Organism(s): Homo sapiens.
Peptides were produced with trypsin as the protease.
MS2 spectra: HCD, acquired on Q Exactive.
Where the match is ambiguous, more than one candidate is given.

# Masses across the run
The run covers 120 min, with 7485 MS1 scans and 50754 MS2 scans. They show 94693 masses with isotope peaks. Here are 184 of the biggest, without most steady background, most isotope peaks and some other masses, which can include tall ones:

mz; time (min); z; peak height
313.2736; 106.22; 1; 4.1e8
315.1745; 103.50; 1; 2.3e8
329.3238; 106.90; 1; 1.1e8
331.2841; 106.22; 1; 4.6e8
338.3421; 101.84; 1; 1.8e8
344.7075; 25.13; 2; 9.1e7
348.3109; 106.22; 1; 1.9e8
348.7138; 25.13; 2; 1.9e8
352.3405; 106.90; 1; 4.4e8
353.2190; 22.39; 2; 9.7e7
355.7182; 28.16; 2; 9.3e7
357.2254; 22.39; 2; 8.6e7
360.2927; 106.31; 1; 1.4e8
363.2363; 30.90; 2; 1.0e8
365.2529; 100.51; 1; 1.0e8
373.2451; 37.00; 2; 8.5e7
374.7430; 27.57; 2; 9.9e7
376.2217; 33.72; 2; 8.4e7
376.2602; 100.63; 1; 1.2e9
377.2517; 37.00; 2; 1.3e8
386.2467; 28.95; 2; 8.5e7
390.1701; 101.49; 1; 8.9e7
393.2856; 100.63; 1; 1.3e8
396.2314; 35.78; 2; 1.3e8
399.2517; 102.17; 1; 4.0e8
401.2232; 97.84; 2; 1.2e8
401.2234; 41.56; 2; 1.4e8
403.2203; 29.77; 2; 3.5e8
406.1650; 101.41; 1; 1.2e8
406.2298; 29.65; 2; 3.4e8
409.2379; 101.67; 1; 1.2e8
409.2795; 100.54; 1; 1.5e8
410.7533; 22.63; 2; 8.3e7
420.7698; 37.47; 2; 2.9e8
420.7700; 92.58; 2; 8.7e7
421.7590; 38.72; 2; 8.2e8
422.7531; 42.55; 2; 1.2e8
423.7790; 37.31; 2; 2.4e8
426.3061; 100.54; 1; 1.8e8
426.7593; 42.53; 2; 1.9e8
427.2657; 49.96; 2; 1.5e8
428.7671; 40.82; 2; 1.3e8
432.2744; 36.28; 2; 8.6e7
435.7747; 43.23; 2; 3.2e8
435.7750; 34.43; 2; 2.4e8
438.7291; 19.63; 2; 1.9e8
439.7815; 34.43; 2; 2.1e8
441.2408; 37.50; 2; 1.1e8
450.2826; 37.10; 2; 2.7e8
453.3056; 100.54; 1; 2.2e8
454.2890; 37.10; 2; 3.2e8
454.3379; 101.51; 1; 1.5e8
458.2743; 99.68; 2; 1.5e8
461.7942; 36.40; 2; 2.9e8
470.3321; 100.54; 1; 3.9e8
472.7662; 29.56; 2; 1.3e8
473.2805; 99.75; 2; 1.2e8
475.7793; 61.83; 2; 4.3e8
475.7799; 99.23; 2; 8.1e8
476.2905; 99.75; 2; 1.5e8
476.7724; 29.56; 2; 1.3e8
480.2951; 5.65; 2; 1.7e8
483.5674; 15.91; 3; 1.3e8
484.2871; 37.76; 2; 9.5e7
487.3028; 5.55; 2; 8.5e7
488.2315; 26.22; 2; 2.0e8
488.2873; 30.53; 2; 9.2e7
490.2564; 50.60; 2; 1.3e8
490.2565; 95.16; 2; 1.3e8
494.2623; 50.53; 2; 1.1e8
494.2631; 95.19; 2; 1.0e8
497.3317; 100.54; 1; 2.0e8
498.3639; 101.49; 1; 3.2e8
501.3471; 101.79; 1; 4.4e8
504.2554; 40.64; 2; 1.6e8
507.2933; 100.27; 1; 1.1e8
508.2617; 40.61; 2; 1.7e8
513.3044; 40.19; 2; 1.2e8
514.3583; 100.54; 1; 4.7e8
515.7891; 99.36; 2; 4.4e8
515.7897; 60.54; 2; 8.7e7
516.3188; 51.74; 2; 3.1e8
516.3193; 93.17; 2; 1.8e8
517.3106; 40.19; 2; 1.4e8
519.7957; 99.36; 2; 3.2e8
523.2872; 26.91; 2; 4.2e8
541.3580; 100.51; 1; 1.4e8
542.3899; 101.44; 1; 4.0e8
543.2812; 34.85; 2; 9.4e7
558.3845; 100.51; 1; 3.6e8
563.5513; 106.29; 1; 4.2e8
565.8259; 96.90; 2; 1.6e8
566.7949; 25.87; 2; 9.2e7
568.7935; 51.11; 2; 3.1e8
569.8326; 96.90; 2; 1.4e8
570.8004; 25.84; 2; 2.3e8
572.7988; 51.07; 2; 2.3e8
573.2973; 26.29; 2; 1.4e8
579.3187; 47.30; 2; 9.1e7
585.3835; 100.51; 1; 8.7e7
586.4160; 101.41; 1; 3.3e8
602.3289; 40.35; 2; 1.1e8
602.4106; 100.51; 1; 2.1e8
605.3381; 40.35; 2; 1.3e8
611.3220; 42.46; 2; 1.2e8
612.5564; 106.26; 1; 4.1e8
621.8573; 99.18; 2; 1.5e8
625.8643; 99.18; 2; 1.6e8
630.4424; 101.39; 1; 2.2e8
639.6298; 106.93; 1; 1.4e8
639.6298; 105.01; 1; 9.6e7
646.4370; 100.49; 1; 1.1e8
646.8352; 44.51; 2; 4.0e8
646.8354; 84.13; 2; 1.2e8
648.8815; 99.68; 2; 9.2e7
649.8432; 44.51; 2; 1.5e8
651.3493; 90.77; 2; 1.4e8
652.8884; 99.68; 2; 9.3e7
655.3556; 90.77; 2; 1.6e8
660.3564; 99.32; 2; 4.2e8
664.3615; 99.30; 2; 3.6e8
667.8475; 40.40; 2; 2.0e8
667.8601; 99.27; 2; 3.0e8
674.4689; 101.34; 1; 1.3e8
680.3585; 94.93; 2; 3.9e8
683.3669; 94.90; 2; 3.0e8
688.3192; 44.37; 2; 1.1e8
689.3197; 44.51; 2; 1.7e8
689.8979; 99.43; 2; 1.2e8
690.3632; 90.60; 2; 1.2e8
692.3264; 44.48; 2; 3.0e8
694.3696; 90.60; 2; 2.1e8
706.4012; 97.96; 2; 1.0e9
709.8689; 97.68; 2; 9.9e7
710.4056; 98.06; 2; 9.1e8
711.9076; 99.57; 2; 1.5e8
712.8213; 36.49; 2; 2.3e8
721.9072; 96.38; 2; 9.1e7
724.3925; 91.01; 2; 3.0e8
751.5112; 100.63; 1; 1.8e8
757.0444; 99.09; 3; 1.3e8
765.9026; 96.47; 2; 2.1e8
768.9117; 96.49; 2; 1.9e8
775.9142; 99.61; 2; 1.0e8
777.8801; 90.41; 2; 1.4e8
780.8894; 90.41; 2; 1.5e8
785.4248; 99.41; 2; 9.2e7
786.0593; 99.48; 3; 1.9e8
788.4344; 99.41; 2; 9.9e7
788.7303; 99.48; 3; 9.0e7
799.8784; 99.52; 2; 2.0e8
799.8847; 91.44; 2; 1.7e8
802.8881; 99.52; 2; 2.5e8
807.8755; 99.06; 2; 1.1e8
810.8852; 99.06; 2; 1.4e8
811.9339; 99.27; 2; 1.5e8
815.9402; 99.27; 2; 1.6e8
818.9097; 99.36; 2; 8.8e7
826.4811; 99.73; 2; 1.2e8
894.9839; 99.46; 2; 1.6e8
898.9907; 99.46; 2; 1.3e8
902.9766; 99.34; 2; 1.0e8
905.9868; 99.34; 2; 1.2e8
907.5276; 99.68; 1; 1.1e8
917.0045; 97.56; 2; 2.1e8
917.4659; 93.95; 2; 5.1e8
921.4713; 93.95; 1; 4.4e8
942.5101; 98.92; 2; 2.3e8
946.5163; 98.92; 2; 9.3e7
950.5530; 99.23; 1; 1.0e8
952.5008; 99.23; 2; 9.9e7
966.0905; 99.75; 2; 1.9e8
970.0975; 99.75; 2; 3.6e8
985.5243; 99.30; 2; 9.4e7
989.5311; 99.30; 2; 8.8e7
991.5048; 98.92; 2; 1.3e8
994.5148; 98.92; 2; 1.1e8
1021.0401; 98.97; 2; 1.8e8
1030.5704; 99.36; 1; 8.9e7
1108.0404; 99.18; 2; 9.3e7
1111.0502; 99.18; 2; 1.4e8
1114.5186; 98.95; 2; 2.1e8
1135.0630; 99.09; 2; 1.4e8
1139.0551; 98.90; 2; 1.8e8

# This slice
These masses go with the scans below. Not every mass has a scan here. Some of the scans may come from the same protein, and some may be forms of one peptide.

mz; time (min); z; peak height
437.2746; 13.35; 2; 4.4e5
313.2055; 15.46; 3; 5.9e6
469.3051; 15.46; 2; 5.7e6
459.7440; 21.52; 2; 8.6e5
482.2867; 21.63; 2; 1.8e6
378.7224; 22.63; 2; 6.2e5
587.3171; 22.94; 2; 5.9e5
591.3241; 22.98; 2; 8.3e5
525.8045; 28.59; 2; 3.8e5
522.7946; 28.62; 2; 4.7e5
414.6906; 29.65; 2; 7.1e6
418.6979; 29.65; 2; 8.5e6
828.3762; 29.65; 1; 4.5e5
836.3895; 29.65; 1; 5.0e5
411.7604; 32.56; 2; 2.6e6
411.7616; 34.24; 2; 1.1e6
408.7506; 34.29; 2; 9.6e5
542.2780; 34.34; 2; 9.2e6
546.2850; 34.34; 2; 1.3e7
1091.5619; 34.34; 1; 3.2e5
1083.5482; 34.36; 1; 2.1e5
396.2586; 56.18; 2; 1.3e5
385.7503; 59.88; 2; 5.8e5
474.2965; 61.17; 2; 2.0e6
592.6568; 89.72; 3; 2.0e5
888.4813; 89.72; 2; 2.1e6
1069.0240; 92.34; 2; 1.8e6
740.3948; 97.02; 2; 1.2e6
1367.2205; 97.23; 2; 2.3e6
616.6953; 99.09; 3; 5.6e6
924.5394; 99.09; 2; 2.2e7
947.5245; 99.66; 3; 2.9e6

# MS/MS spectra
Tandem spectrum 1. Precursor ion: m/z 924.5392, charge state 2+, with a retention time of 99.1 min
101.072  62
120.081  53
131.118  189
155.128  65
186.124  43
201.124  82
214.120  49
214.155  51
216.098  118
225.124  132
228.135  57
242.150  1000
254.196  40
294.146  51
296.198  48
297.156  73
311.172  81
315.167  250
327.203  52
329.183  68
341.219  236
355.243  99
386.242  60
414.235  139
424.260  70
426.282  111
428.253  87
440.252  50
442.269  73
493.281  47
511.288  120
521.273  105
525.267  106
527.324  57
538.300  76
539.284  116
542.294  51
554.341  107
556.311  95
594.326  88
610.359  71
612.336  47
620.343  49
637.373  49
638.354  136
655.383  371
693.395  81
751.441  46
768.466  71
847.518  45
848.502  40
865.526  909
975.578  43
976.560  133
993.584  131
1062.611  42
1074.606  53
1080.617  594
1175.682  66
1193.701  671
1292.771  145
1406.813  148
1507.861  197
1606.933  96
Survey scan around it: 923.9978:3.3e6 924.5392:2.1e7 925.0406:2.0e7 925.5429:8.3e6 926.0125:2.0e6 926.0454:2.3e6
Hits:
1) LQVTNVLSQPLTQATVK(+8) (almost certain)
What each peak is: immonium Q at 101.07, y1 at 155.13, internal NV-CO at 186.12, internal VT at 201.12, internal NV at 214.12, a2 at 214.16, internal TN at 216.10, b2-NH3 at 225.12, internal QV at 228.14, b2 at 242.15, y2 at 254.20, internal VTN-H2O at 297.16, internal QVT-H2O at 311.17, internal VTN at 315.17, internal NVL at 327.20, internal QVT at 329.18, b3 at 341.22, y3 at 355.24, internal VTNV at 414.24, b4-H2O at 424.26, y4 at 426.28, internal TNVL at 428.25, internal QPLT at 440.25, b4 at 442.27, internal PLTQA at 511.29, b5-H2O at 538.30, b5-NH3 at 539.28, y5 at 554.34, b5 at 556.31, internal PLTQAT at 612.34, b6-H2O at 637.37, b6-NH3 at 638.35, b6 at 655.38, b7-NH3 at 751.44, b7 at 768.47, y8-H2O at 847.52, y8-NH3 at 848.50, y8 at 865.53, y9-H2O at 975.58, y9-NH3 at 976.56, y9 at 993.58, b10 at 1080.62, b11-H2O at 1175.68, b11 at 1193.70, y12 at 1292.77, y13 at 1406.81, y14 at 1507.86, y15 at 1606.93

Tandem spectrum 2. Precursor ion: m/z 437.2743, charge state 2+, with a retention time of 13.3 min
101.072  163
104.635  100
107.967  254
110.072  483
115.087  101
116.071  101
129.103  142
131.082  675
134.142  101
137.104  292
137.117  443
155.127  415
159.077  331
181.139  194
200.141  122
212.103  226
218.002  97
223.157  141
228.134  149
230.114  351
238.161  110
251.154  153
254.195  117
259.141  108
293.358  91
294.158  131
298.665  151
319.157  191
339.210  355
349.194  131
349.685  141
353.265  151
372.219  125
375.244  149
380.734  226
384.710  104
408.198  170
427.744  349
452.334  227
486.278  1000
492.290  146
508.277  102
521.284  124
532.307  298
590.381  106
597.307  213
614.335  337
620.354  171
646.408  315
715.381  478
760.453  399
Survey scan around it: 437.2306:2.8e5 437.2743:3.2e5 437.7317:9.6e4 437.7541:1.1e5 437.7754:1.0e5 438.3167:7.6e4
Hits:
1) LNGHVVVK(+8) (almost certain)
What each peak is: immonium H at 110.07, y1-H2O at 137.12, y1 at 155.13, a2 at 200.14, b2 at 228.13, y2 at 254.20, internal GHV at 294.16, y3 at 353.27, y7-NH3 2+ at 372.22, y7 2+ at 380.73, internal NGHV at 408.20, y4 at 452.33, b5 at 521.28, b6 at 620.35, y6 at 646.41, y7 at 760.45

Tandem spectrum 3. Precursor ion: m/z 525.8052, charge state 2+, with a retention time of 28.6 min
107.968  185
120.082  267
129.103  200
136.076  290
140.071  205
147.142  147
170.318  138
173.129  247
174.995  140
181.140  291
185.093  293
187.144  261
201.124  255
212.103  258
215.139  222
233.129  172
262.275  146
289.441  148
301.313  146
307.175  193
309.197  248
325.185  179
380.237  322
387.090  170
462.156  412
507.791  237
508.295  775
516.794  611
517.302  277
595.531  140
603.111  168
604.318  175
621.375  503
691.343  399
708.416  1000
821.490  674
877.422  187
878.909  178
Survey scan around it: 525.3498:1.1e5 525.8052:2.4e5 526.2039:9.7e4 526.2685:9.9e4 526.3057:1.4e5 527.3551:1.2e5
Hits:
1) QTLSLQAQR(+6) (almost certain)
What each peak is: internal LS-CO at 173.13, y1 at 181.14, internal TL-CO at 187.14, internal LS at 201.12, b2-H2O at 212.10, internal TL at 215.14, y2 at 309.20, b3-H2O at 325.19, y3 at 380.24, y4 at 508.30, p-H2O 2+ at 516.79, y5 at 621.38, y6 at 708.42, y7 at 821.49

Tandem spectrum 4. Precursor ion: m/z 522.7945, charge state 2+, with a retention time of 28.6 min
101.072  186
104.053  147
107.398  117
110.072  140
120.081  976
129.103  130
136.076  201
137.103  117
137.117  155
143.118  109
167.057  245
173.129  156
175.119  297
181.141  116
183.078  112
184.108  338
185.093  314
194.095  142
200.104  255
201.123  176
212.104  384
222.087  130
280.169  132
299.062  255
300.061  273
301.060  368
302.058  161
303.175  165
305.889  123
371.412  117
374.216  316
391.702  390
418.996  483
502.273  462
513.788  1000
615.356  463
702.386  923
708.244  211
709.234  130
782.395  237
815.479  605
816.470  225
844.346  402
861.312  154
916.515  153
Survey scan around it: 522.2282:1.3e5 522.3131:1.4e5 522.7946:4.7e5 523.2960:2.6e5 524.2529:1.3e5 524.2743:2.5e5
Against scan 3, the neutral mass is about 6.02 Da lighter. Moved by the same mass: that scan's y1 to 175.12, y2 to 303.18, y3 to 374.22, y4 to 502.27, y5 to 615.36.
Hits:
1) QTLSLQAQR (almost certain)
What each peak is: a1 at 101.07, y1 at 175.12, b2-H2O at 212.10, y2 at 303.18, y3 at 374.22, y4 at 502.27, p-H2O 2+ at 513.79, y5 at 615.36, y6 at 702.39, y7 at 815.48, y8 at 916.52

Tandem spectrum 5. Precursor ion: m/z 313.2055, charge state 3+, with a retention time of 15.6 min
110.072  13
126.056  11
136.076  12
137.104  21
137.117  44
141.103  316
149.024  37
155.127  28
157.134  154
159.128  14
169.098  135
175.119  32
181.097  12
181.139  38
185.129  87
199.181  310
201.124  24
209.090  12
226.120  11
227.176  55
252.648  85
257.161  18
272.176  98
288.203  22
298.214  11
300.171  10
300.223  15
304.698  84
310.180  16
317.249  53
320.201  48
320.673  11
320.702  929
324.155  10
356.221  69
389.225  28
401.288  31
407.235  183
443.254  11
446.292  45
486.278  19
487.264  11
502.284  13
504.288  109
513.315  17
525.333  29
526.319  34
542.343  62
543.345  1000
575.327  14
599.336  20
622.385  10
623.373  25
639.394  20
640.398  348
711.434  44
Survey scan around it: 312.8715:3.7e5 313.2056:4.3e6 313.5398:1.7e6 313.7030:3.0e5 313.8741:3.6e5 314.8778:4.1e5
Hits: unknown

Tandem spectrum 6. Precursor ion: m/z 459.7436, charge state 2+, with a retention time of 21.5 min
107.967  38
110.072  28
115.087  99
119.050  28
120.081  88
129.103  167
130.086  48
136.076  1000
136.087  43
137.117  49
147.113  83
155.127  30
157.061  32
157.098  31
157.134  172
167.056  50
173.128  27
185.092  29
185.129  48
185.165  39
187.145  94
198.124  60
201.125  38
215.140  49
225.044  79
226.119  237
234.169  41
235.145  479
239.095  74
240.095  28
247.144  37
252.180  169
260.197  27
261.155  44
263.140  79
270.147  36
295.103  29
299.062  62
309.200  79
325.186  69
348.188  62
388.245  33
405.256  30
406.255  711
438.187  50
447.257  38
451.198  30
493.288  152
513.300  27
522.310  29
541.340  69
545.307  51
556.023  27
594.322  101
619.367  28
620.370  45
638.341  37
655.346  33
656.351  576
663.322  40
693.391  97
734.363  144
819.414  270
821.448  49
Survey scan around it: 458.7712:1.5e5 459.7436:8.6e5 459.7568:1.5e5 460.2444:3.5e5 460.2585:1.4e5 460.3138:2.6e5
Hits:
1) VYYSPGPK(+8) (almost certain)
What each peak is: immonium Y at 136.08, y1-H2O at 137.12, y1 at 155.13, internal SP-CO at 157.10, internal SP at 185.09, y2-H2O at 234.17, a2 at 235.15, y5 2+ at 247.14, y2 at 252.18, b2 at 263.14, y3 at 309.20, y4-H2O at 388.25, y4 at 406.26, y5 at 493.29, y6-H2O at 638.34, y6 at 656.35, y7 at 819.41

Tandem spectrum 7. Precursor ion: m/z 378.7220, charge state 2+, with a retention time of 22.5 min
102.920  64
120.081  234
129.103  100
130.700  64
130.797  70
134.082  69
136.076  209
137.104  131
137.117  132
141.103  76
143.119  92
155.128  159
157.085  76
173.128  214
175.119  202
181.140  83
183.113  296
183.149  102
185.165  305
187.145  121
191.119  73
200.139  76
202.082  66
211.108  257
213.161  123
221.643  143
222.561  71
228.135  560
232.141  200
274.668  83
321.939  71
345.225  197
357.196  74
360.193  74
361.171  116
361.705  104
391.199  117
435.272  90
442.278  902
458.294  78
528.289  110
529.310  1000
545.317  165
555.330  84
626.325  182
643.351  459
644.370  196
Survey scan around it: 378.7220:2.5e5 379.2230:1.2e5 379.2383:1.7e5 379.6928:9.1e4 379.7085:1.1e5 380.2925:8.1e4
Hits:
1) LNSPIGR (almost certain)
What each peak is: y1 at 175.12, a2 at 200.14, internal NS at 202.08, b2-NH3 at 211.11, y4 2+ at 221.64, b2 at 228.14, y2 at 232.14, y3 at 345.23, y4 at 442.28, y5 at 529.31, y6-NH3 at 626.33, y6 at 643.35

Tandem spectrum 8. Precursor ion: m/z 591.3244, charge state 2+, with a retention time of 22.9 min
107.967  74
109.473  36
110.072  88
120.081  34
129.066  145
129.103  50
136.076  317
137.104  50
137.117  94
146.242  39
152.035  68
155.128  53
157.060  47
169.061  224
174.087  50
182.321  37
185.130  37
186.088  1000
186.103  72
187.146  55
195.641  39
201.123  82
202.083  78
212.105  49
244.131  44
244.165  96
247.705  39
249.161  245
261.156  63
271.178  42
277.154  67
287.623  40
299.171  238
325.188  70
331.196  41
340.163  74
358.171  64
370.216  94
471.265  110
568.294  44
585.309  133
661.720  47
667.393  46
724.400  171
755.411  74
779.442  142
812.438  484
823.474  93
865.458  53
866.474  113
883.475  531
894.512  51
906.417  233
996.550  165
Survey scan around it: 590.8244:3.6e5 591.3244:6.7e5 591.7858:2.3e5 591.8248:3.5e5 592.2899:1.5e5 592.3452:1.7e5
Hits:
1) GQIAGGINTGSAK(+8) (almost certain)
What each peak is: internal AG at 129.07, y1-H2O at 137.12, y1 at 155.13, b2-NH3 at 169.06, internal IA at 185.13, b2 at 186.09, a3 at 271.18, b3 at 299.17, b4 at 370.22, y5 at 471.27, y6 at 585.31, y8 at 755.41, b9 at 812.44, y10-H2O at 865.46, y10 at 883.48, y11 at 996.55

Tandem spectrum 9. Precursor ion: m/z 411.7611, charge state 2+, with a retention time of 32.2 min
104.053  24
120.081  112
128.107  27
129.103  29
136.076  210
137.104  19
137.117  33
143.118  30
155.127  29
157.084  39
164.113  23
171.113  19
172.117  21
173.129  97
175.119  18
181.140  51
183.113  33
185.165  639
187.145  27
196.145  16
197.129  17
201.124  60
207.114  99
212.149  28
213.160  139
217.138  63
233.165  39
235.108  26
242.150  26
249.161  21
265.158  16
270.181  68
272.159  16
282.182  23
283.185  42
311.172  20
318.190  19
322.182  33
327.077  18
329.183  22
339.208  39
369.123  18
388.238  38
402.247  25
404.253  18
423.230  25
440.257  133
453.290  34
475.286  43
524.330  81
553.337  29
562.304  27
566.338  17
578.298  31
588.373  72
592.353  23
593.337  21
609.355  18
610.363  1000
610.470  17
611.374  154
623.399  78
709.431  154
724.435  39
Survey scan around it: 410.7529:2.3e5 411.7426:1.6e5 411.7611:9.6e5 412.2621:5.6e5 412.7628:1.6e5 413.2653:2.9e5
Hits:
1) LVGLTGTR(+6) (almost certain)
What each peak is: internal GL-CO at 143.12, y1-NH3 at 164.11, internal GL at 171.11, y1 at 181.14, a2 at 185.17, b2 at 213.16, y2-NH3 at 265.16, b3 at 270.18, internal GLT at 272.16, y3-NH3 at 322.18, internal GLTG at 329.18, y3 at 339.21, y4-NH3 at 423.23, y4 at 440.26, y5 at 553.34, y6-H2O at 592.35, y6-NH3 at 593.34, y6 at 610.36, y7 at 709.43

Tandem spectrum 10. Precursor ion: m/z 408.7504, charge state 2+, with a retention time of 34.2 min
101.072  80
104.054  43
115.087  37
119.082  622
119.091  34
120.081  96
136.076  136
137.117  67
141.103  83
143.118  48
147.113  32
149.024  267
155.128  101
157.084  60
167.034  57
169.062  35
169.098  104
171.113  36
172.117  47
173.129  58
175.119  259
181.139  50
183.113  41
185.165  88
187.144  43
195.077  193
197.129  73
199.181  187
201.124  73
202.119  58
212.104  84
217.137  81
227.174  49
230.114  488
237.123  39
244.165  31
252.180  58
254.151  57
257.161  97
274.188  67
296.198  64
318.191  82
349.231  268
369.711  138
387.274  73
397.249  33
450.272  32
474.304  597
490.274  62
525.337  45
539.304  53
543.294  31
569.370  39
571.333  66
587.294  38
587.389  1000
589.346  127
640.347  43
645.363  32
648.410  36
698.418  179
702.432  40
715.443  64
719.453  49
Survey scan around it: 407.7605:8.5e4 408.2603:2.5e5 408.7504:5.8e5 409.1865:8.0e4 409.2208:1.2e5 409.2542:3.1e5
Hits:
1) TQISLVR (almost certain)
What each peak is: immonium Q at 101.07, internal IS-CO at 173.13, y1 at 175.12, internal IS-H2O at 183.11, internal IS at 201.12, a2 at 202.12, b2-H2O at 212.10, b2 at 230.11, y2-NH3 at 257.16, y2 at 274.19, y3 at 387.27, y4 at 474.30, y5 at 587.39, y6-NH3 at 698.42, y6 at 715.44

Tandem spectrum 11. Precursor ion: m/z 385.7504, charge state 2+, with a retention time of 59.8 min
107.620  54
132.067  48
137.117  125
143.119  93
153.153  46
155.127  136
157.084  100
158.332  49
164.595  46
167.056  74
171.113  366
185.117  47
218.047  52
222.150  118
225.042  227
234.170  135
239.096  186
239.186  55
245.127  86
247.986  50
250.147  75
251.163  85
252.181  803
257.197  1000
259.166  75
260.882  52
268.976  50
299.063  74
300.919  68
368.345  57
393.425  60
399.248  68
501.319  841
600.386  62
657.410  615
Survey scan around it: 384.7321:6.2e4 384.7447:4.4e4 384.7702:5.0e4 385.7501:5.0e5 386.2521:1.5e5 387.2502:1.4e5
Hits:
1) LGVK(+6)DAR(+6) (almost certain)
What each peak is: a2 at 143.12, b2 at 171.11, y4 2+ at 251.16, y4 at 501.32, y5 at 600.39, y6 at 657.41

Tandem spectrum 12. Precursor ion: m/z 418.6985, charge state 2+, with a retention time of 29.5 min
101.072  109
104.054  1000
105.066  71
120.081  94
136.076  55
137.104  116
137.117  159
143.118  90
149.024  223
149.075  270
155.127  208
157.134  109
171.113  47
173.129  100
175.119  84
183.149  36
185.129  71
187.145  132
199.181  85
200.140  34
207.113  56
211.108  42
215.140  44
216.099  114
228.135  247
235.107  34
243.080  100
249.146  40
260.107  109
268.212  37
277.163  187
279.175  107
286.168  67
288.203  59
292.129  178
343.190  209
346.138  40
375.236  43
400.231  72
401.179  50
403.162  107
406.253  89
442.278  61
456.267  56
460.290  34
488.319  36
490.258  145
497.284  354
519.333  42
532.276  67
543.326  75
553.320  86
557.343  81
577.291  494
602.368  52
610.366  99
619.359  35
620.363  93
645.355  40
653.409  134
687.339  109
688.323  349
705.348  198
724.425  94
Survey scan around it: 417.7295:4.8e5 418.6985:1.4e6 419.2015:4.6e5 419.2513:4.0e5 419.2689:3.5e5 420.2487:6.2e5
Hits:
1) MQSFGMK(+8) (almost certain)
What each peak is: immonium Q at 101.07, immonium M at 104.05, immonium F at 120.08, y1-H2O at 137.12, y1 at 155.13, b2-NH3 at 243.08, b2 at 260.11, y2 at 286.17, internal SFG at 292.13, y3 at 343.19, y4 at 490.26, y5 at 577.29, y6-H2O at 687.34, y6-NH3 at 688.32, y6 at 705.35

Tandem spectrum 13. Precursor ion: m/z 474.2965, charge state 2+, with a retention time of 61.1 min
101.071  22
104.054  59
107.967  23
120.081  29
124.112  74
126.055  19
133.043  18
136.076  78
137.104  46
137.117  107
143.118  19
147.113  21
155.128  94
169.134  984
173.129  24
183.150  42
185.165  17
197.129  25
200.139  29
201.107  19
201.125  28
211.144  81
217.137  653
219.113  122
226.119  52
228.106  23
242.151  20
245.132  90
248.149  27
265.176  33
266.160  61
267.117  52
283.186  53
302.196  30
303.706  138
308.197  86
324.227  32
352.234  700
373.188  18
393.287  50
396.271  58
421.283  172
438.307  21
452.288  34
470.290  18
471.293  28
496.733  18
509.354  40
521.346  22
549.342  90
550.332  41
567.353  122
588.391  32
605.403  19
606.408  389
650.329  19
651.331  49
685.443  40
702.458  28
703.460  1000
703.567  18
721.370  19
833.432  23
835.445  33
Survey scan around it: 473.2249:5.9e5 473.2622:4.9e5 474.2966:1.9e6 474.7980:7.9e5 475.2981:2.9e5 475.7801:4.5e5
Hits:
1) LMPPLIQK(+8) (almost certain)
What each peak is: immonium Q at 101.07, immonium M at 104.05, y1-H2O at 137.12, y1 at 155.13, internal PL-CO at 183.15, internal PL at 211.14, a2 at 217.14, internal IQ at 242.15, b2 at 245.13, y2-H2O at 265.18, y2-NH3 at 266.16, y2 at 283.19, y5 2+ at 303.71, internal PPL at 308.20, internal PLI at 324.23, y6 2+ at 352.23, y3 at 396.27, internal PPLI at 421.28, internal PLIQ at 452.29, y4 at 509.35, internal PPLIQ at 549.34, y5 at 606.41, y6 at 703.46

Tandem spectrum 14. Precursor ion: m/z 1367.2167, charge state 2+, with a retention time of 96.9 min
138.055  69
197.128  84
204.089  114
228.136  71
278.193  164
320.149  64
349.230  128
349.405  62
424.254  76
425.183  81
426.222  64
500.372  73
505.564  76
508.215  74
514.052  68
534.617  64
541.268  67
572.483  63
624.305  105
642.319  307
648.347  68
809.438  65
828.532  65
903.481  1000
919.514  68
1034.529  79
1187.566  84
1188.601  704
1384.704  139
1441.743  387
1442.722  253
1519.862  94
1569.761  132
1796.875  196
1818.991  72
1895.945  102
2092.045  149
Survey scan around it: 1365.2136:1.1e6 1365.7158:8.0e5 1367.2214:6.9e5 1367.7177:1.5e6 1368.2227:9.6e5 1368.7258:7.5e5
Hits:
1) AVQGGGATPVVGAVQGPVPGMPPMTQAPR(+6) (highly likely)
What each peak is: internal PV at 197.13, internal VQ at 228.14, y2 at 278.19, y3 at 349.23, internal PVVGA at 424.25, b7 at 541.27, b8-H2O at 624.31, b8 at 642.32, y8 at 903.48, b11-H2O at 919.51, y9 at 1034.53, y11 at 1188.60, y13 at 1384.70, y14 at 1441.74

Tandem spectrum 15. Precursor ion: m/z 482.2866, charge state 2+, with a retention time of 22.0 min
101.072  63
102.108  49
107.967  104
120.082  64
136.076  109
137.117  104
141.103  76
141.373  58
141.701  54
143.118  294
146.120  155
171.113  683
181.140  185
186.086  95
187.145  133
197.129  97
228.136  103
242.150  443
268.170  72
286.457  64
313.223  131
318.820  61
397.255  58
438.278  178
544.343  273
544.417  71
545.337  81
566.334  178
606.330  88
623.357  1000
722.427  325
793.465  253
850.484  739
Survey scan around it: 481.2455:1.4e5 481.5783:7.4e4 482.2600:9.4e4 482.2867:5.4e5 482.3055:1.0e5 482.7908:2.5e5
Hits:
1) IGAVGQAVSR(+6) (almost certain)
What each peak is: immonium Q at 101.07, a2 at 143.12, b2 at 171.11, y1 at 181.14, internal GQ at 186.09, internal GAV at 228.14, b3 at 242.15, y2 at 268.17, y4 at 438.28, y5 at 566.33, y6-NH3 at 606.33, y6 at 623.36, y7 at 722.43, y8 at 793.47, y9 at 850.48

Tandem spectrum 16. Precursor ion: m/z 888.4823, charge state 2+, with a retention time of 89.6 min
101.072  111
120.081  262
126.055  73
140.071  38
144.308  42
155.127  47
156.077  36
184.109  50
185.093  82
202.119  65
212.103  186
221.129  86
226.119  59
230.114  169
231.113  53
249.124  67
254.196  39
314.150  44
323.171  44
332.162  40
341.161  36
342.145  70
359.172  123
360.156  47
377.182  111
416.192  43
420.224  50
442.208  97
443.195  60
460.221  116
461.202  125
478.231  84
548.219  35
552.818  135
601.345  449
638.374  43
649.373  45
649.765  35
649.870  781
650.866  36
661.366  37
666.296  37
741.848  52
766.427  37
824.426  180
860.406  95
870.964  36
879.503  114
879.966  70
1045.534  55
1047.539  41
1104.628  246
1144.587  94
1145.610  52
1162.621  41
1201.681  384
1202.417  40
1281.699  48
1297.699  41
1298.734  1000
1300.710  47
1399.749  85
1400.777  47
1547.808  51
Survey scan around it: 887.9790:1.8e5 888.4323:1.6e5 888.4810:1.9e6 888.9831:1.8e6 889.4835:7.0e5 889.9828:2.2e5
Hits:
1) QTFTPPPQLQQQQVK(+8) (almost certain)
What each peak is: a1 at 101.07, immonium F at 120.08, y1 at 155.13, a2 at 202.12, b2-H2O at 212.10, internal TF-CO at 221.13, internal PQ at 226.12, b2 at 230.11, internal TF-H2O at 231.11, internal TF at 249.12, y2 at 254.20, internal PPQ at 323.17, b3-H2O at 359.17, b3-NH3 at 360.16, b3 at 377.18, internal PPPQ at 420.22, b4-H2O at 460.22, b4-NH3 at 461.20, b4 at 478.23, y9 2+ at 552.82, y10 2+ at 601.35, y5 at 638.37, y11 2+ at 649.87, internal PPPQLQ at 661.37, y6 at 766.43, p-NH3 2+ at 879.97, y9 at 1104.63, y10 at 1201.68, y11-NH3 at 1281.70, y11 at 1298.73

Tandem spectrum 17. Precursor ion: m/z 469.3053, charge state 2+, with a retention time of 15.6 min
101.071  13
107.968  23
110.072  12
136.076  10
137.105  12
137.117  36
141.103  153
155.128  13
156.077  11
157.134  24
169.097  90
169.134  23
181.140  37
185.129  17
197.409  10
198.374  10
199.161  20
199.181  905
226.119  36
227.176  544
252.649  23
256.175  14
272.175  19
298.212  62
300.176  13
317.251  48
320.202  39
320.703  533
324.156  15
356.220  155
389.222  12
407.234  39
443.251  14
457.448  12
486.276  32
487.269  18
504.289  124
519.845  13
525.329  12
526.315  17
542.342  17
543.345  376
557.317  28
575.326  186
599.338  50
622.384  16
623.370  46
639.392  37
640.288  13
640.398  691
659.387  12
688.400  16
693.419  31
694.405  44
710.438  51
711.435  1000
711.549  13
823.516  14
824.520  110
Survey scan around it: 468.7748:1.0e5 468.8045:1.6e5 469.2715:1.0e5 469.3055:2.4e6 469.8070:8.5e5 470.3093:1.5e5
Hits:
1) LLAGAVKHK at M+1 (highly likely)
What each peak is: immonium H at 110.07, a2 at 199.18, b2 at 227.18, y4 2+ at 256.18, b3 at 298.21, y6 2+ at 320.20, y6 2+ 13C at 320.70, y6 at 639.39, y6 13C at 640.40, y7 at 710.44, y7 13C at 711.44, y8 at 823.52, y8 13C at 824.52

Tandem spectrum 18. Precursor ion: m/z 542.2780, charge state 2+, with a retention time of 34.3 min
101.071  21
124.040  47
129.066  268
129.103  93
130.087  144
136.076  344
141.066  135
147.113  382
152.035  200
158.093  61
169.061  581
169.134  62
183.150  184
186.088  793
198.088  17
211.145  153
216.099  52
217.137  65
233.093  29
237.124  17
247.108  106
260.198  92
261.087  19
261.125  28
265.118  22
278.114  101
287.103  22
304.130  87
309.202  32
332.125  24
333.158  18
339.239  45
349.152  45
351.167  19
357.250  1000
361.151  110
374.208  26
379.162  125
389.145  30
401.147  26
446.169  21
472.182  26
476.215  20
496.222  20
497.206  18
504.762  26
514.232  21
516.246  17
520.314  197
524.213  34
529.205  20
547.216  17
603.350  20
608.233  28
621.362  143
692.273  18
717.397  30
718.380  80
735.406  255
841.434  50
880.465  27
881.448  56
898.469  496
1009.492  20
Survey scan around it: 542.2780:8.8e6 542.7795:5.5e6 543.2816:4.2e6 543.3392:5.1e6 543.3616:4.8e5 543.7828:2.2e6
Hits:
1) GQYNTYPIK (almost certain)
What each peak is: immonium Q at 101.07, y1-H2O at 129.10, y1-NH3 at 130.09, immonium Y at 136.08, y1 at 147.11, a2 at 158.09, b2-NH3 at 169.06, internal PI-CO at 183.15, b2 at 186.09, internal NT-H2O at 198.09, internal PI at 211.15, internal NT at 216.10, internal TY-CO at 237.12, internal TY-H2O at 247.11, y2 at 260.20, internal YP at 261.13, internal TY at 265.12, internal YN at 278.11, b3-NH3 at 332.13, y3-H2O at 339.24, b3 at 349.15, y3 at 357.25, internal YNT-H2O at 361.15, internal YPI at 374.21, internal YNT at 379.16, b4-NH3 at 446.17, internal NTYP at 476.22, y8-H2O 2+ at 504.76, y4 at 520.31, b5-NH3 at 547.22, y5-H2O at 603.35, y5 at 621.36, y6-H2O at 717.40, y6-NH3 at 718.38, y6 at 735.41, y7-H2O at 880.47, y7-NH3 at 881.45, y7 at 898.47, y8-NH3 at 1009.49

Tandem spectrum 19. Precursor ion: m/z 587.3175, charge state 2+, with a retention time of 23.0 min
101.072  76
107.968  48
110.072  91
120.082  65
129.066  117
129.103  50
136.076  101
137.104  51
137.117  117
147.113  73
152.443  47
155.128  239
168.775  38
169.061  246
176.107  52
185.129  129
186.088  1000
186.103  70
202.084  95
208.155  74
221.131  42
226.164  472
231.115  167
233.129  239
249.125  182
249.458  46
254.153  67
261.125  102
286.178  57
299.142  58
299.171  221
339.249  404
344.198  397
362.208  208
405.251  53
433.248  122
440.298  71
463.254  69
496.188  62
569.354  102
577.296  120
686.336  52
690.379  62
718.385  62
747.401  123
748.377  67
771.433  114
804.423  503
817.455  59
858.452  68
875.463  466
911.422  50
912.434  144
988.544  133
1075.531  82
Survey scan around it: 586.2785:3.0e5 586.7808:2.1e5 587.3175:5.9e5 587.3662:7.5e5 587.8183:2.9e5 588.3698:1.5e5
Compared with scan 8, this peptide measures about 8.01 Da lighter. The peaks in common include that scan's b2 and b3. Moved by the same mass: scan 8's y1 to 147.11, y5 to 463.25, y6 to 577.30, y8 to 747.40, y10 to 875.46.
Hits:
1) GQIAGGINTGSAK (almost certain)
What each peak is: immonium Q at 101.07, internal AG at 129.07, y1-H2O at 129.10, y1 at 147.11, b2-NH3 at 169.06, internal IA at 185.13, b2 at 186.09, b3 at 299.17, y4-H2O at 344.20, y4 at 362.21, y5 at 463.25, y6 at 577.30, y7 at 690.38, y8 at 747.40, y9 at 804.42, y10 at 875.46, y11 at 988.54

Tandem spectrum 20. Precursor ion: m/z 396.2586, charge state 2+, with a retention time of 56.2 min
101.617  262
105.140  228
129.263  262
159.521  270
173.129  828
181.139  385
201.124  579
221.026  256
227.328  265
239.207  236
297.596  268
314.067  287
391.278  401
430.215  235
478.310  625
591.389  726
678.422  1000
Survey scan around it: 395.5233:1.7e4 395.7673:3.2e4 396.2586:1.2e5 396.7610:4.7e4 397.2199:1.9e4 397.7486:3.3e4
Hits:
1) LSLSPLR(+6) (almost certain)
What each peak is: a2 at 173.13, y1 at 181.14, b2 at 201.12, y3 at 391.28, y4 at 478.31, y5 at 591.39, y6 at 678.42

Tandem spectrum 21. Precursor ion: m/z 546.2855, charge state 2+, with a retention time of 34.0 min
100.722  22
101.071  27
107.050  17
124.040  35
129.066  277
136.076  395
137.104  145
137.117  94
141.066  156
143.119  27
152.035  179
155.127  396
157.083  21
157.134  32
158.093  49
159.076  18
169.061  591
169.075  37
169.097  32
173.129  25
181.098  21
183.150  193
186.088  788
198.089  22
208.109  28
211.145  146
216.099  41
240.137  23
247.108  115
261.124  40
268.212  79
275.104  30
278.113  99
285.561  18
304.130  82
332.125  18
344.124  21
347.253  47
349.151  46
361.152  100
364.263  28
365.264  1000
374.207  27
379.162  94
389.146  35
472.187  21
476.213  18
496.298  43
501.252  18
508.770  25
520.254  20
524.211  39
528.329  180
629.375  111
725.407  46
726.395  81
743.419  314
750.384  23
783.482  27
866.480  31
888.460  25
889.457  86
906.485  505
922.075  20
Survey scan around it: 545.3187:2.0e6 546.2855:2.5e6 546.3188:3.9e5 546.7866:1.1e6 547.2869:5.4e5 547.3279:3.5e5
Against scan 18, the neutral mass is about 8.01 Da heavier. The peaks in common include that scan's b2 and b3. Moved by the same mass: scan 18's y1 to 155.13, y2 to 268.21, y3 to 365.26, y4 to 528.33, y5 to 629.38.
Hits:
1) GQYNTYPIK(+8) (almost certain)
What each peak is: immonium Q at 101.07, immonium Y at 136.08, y1-H2O at 137.12, y1 at 155.13, a2 at 158.09, b2-NH3 at 169.06, internal PI-CO at 183.15, b2 at 186.09, internal NT-H2O at 198.09, internal PI at 211.15, internal NT at 216.10, internal YP at 261.12, y2 at 268.21, internal YN at 278.11, b3-NH3 at 332.13, y3-H2O at 347.25, b3 at 349.15, internal YNT-H2O at 361.15, y3 at 365.26, internal YPI at 374.21, internal YNT at 379.16, internal NTYP at 476.21, y8-H2O 2+ at 508.77, y4 at 528.33, y5 at 629.38, y6-H2O at 725.41, y6-NH3 at 726.40, y6 at 743.42, y7-NH3 at 889.46, y7 at 906.49

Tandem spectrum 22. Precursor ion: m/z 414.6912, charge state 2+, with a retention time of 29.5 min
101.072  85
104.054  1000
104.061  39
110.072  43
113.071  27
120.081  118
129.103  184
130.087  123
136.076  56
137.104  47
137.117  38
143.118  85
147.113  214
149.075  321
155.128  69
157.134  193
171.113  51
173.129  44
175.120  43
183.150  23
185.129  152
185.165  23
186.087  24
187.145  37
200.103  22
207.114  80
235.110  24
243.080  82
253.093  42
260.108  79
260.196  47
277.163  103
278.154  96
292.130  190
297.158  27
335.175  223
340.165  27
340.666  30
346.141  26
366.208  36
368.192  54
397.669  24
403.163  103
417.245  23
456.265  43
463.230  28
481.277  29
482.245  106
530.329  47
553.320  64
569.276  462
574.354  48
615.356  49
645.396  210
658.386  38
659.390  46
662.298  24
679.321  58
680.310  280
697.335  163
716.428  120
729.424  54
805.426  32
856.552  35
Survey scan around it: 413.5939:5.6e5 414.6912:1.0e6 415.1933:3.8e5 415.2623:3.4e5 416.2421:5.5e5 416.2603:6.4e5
Against scan 12, this peptide measures about 8.01 Da lighter. The peaks in common include that scan's b2. Shifted by that mass: scan 12's y1 to 147.11, y2 to 278.15, y3 to 335.18, y4 to 482.25, y5 to 569.28.
Hits:
1) MQSFGMK (almost certain)
What each peak is: immonium Q at 101.07, immonium M at 104.05, immonium F at 120.08, y1-H2O at 129.10, y1-NH3 at 130.09, y1 at 147.11, internal SF-CO at 207.11, internal SF at 235.11, b2-NH3 at 243.08, b2 at 260.11, y2 at 278.15, internal SFG at 292.13, y3 at 335.18, y6-H2O 2+ at 340.17, y4 at 482.25, y5 at 569.28, y6-H2O at 679.32, y6-NH3 at 680.31, y6 at 697.34

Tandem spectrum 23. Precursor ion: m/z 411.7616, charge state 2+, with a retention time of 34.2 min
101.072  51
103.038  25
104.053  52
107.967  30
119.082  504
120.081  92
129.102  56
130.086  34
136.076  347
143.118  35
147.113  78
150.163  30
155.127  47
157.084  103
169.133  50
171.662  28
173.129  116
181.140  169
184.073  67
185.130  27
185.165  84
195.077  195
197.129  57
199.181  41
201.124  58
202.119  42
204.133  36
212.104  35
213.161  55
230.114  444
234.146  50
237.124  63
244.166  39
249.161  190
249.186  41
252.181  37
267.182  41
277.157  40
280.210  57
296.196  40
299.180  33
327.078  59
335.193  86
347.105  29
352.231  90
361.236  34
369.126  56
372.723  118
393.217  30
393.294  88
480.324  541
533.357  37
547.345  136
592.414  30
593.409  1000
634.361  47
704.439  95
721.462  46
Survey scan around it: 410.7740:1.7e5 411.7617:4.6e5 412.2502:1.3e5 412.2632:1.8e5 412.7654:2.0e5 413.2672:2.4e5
Against scan 10, this peptide measures about 6.02 Da heavier. Shared peaks include that scan's b2. Moved by the same mass: that scan's y1 to 181.14, y2 to 280.21, y3 to 393.29, y4 to 480.32, y5 to 593.41.
Hits:
1) TQISLVR(+6) (almost certain)
What each peak is: immonium Q at 101.07, internal IS-CO at 173.13, y1 at 181.14, internal LV-CO at 185.17, internal IS at 201.12, a2 at 202.12, b2-H2O at 212.10, internal LV at 213.16, b2 at 230.11, y2 at 280.21, y6-H2O 2+ at 352.23, y6 2+ at 361.24, y3 at 393.29, y4 at 480.32, y5 at 593.41, y6-NH3 at 704.44, y6 at 721.46

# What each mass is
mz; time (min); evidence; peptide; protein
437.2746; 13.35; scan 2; LNGHVVVK(+8); MLEC
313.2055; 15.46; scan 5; no label; -
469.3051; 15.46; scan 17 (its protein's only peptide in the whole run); LLAGAVKHK at M+1; PSME3IP1 (rests on one peptide)
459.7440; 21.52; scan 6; VYYSPGPK(+8); SCO1
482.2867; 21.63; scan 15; IGAVGQAVSR(+6); SUN1
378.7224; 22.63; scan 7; LNSPIGR; POLR2B
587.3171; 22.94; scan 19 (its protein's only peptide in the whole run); GQIAGGINTGSAK; FNDC3A (rests on one peptide)
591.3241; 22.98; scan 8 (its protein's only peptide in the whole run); GQIAGGINTGSAK(+8); FNDC3A (rests on one peptide)
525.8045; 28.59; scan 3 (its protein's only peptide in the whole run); QTLSLQAQR(+6); WASHC2C (rests on one peptide)
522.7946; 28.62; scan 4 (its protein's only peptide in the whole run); QTLSLQAQR; WASHC2C (rests on one peptide)
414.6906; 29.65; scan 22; MQSFGMK; PHGDH
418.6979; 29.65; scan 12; MQSFGMK(+8); PHGDH
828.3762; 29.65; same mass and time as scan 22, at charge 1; MQSFGMK; PHGDH
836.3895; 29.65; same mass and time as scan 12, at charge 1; MQSFGMK(+8); PHGDH
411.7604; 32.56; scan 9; LVGLTGTR(+6); SCO1
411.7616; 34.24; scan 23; TQISLVR(+6); POLR2B
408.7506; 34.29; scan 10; TQISLVR; POLR2B
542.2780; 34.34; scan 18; GQYNTYPIK; SEC61A1
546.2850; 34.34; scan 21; GQYNTYPIK(+8); SEC61A1
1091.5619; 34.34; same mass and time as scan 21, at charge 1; GQYNTYPIK(+8); SEC61A1
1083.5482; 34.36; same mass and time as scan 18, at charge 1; GQYNTYPIK; SEC61A1
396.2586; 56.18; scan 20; LSLSPLR(+6); MAP1S
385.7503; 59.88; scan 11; LGVK(+6)DAR(+6); POLDIP3
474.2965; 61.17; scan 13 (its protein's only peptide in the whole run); LMPPLIQK(+8); TNPO1 (or a close relative) (rests on one peptide)
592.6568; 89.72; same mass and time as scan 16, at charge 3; QTFTPPPQLQQQQVK(+8); SPRR3
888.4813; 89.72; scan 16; QTFTPPPQLQQQQVK(+8); SPRR3
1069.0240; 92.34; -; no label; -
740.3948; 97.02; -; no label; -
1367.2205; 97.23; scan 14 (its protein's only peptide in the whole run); AVQGGGATPVVGAVQGPVPGMPPMTQAPR(+6); SNRPA (rests on one peptide)
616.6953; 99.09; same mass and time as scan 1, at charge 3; LQVTNVLSQPLTQATVK(+8); RPN2
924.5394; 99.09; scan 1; LQVTNVLSQPLTQATVK(+8); RPN2
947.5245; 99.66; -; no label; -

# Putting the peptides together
- Scans 6 and 9: 2 peptides of Protein SCO1 homolog, mitochondrial (SCO1, O75880). These scans cover residues 224-231 and 243-250 of its 301 residues.
- Scans 7, 10 and 23: 2 peptides of DNA-directed RNA polymerase II subunit RPB2 (POLR2B, P30876). These scans cover residues 485-491 and 1144-1150 of its 1174 residues.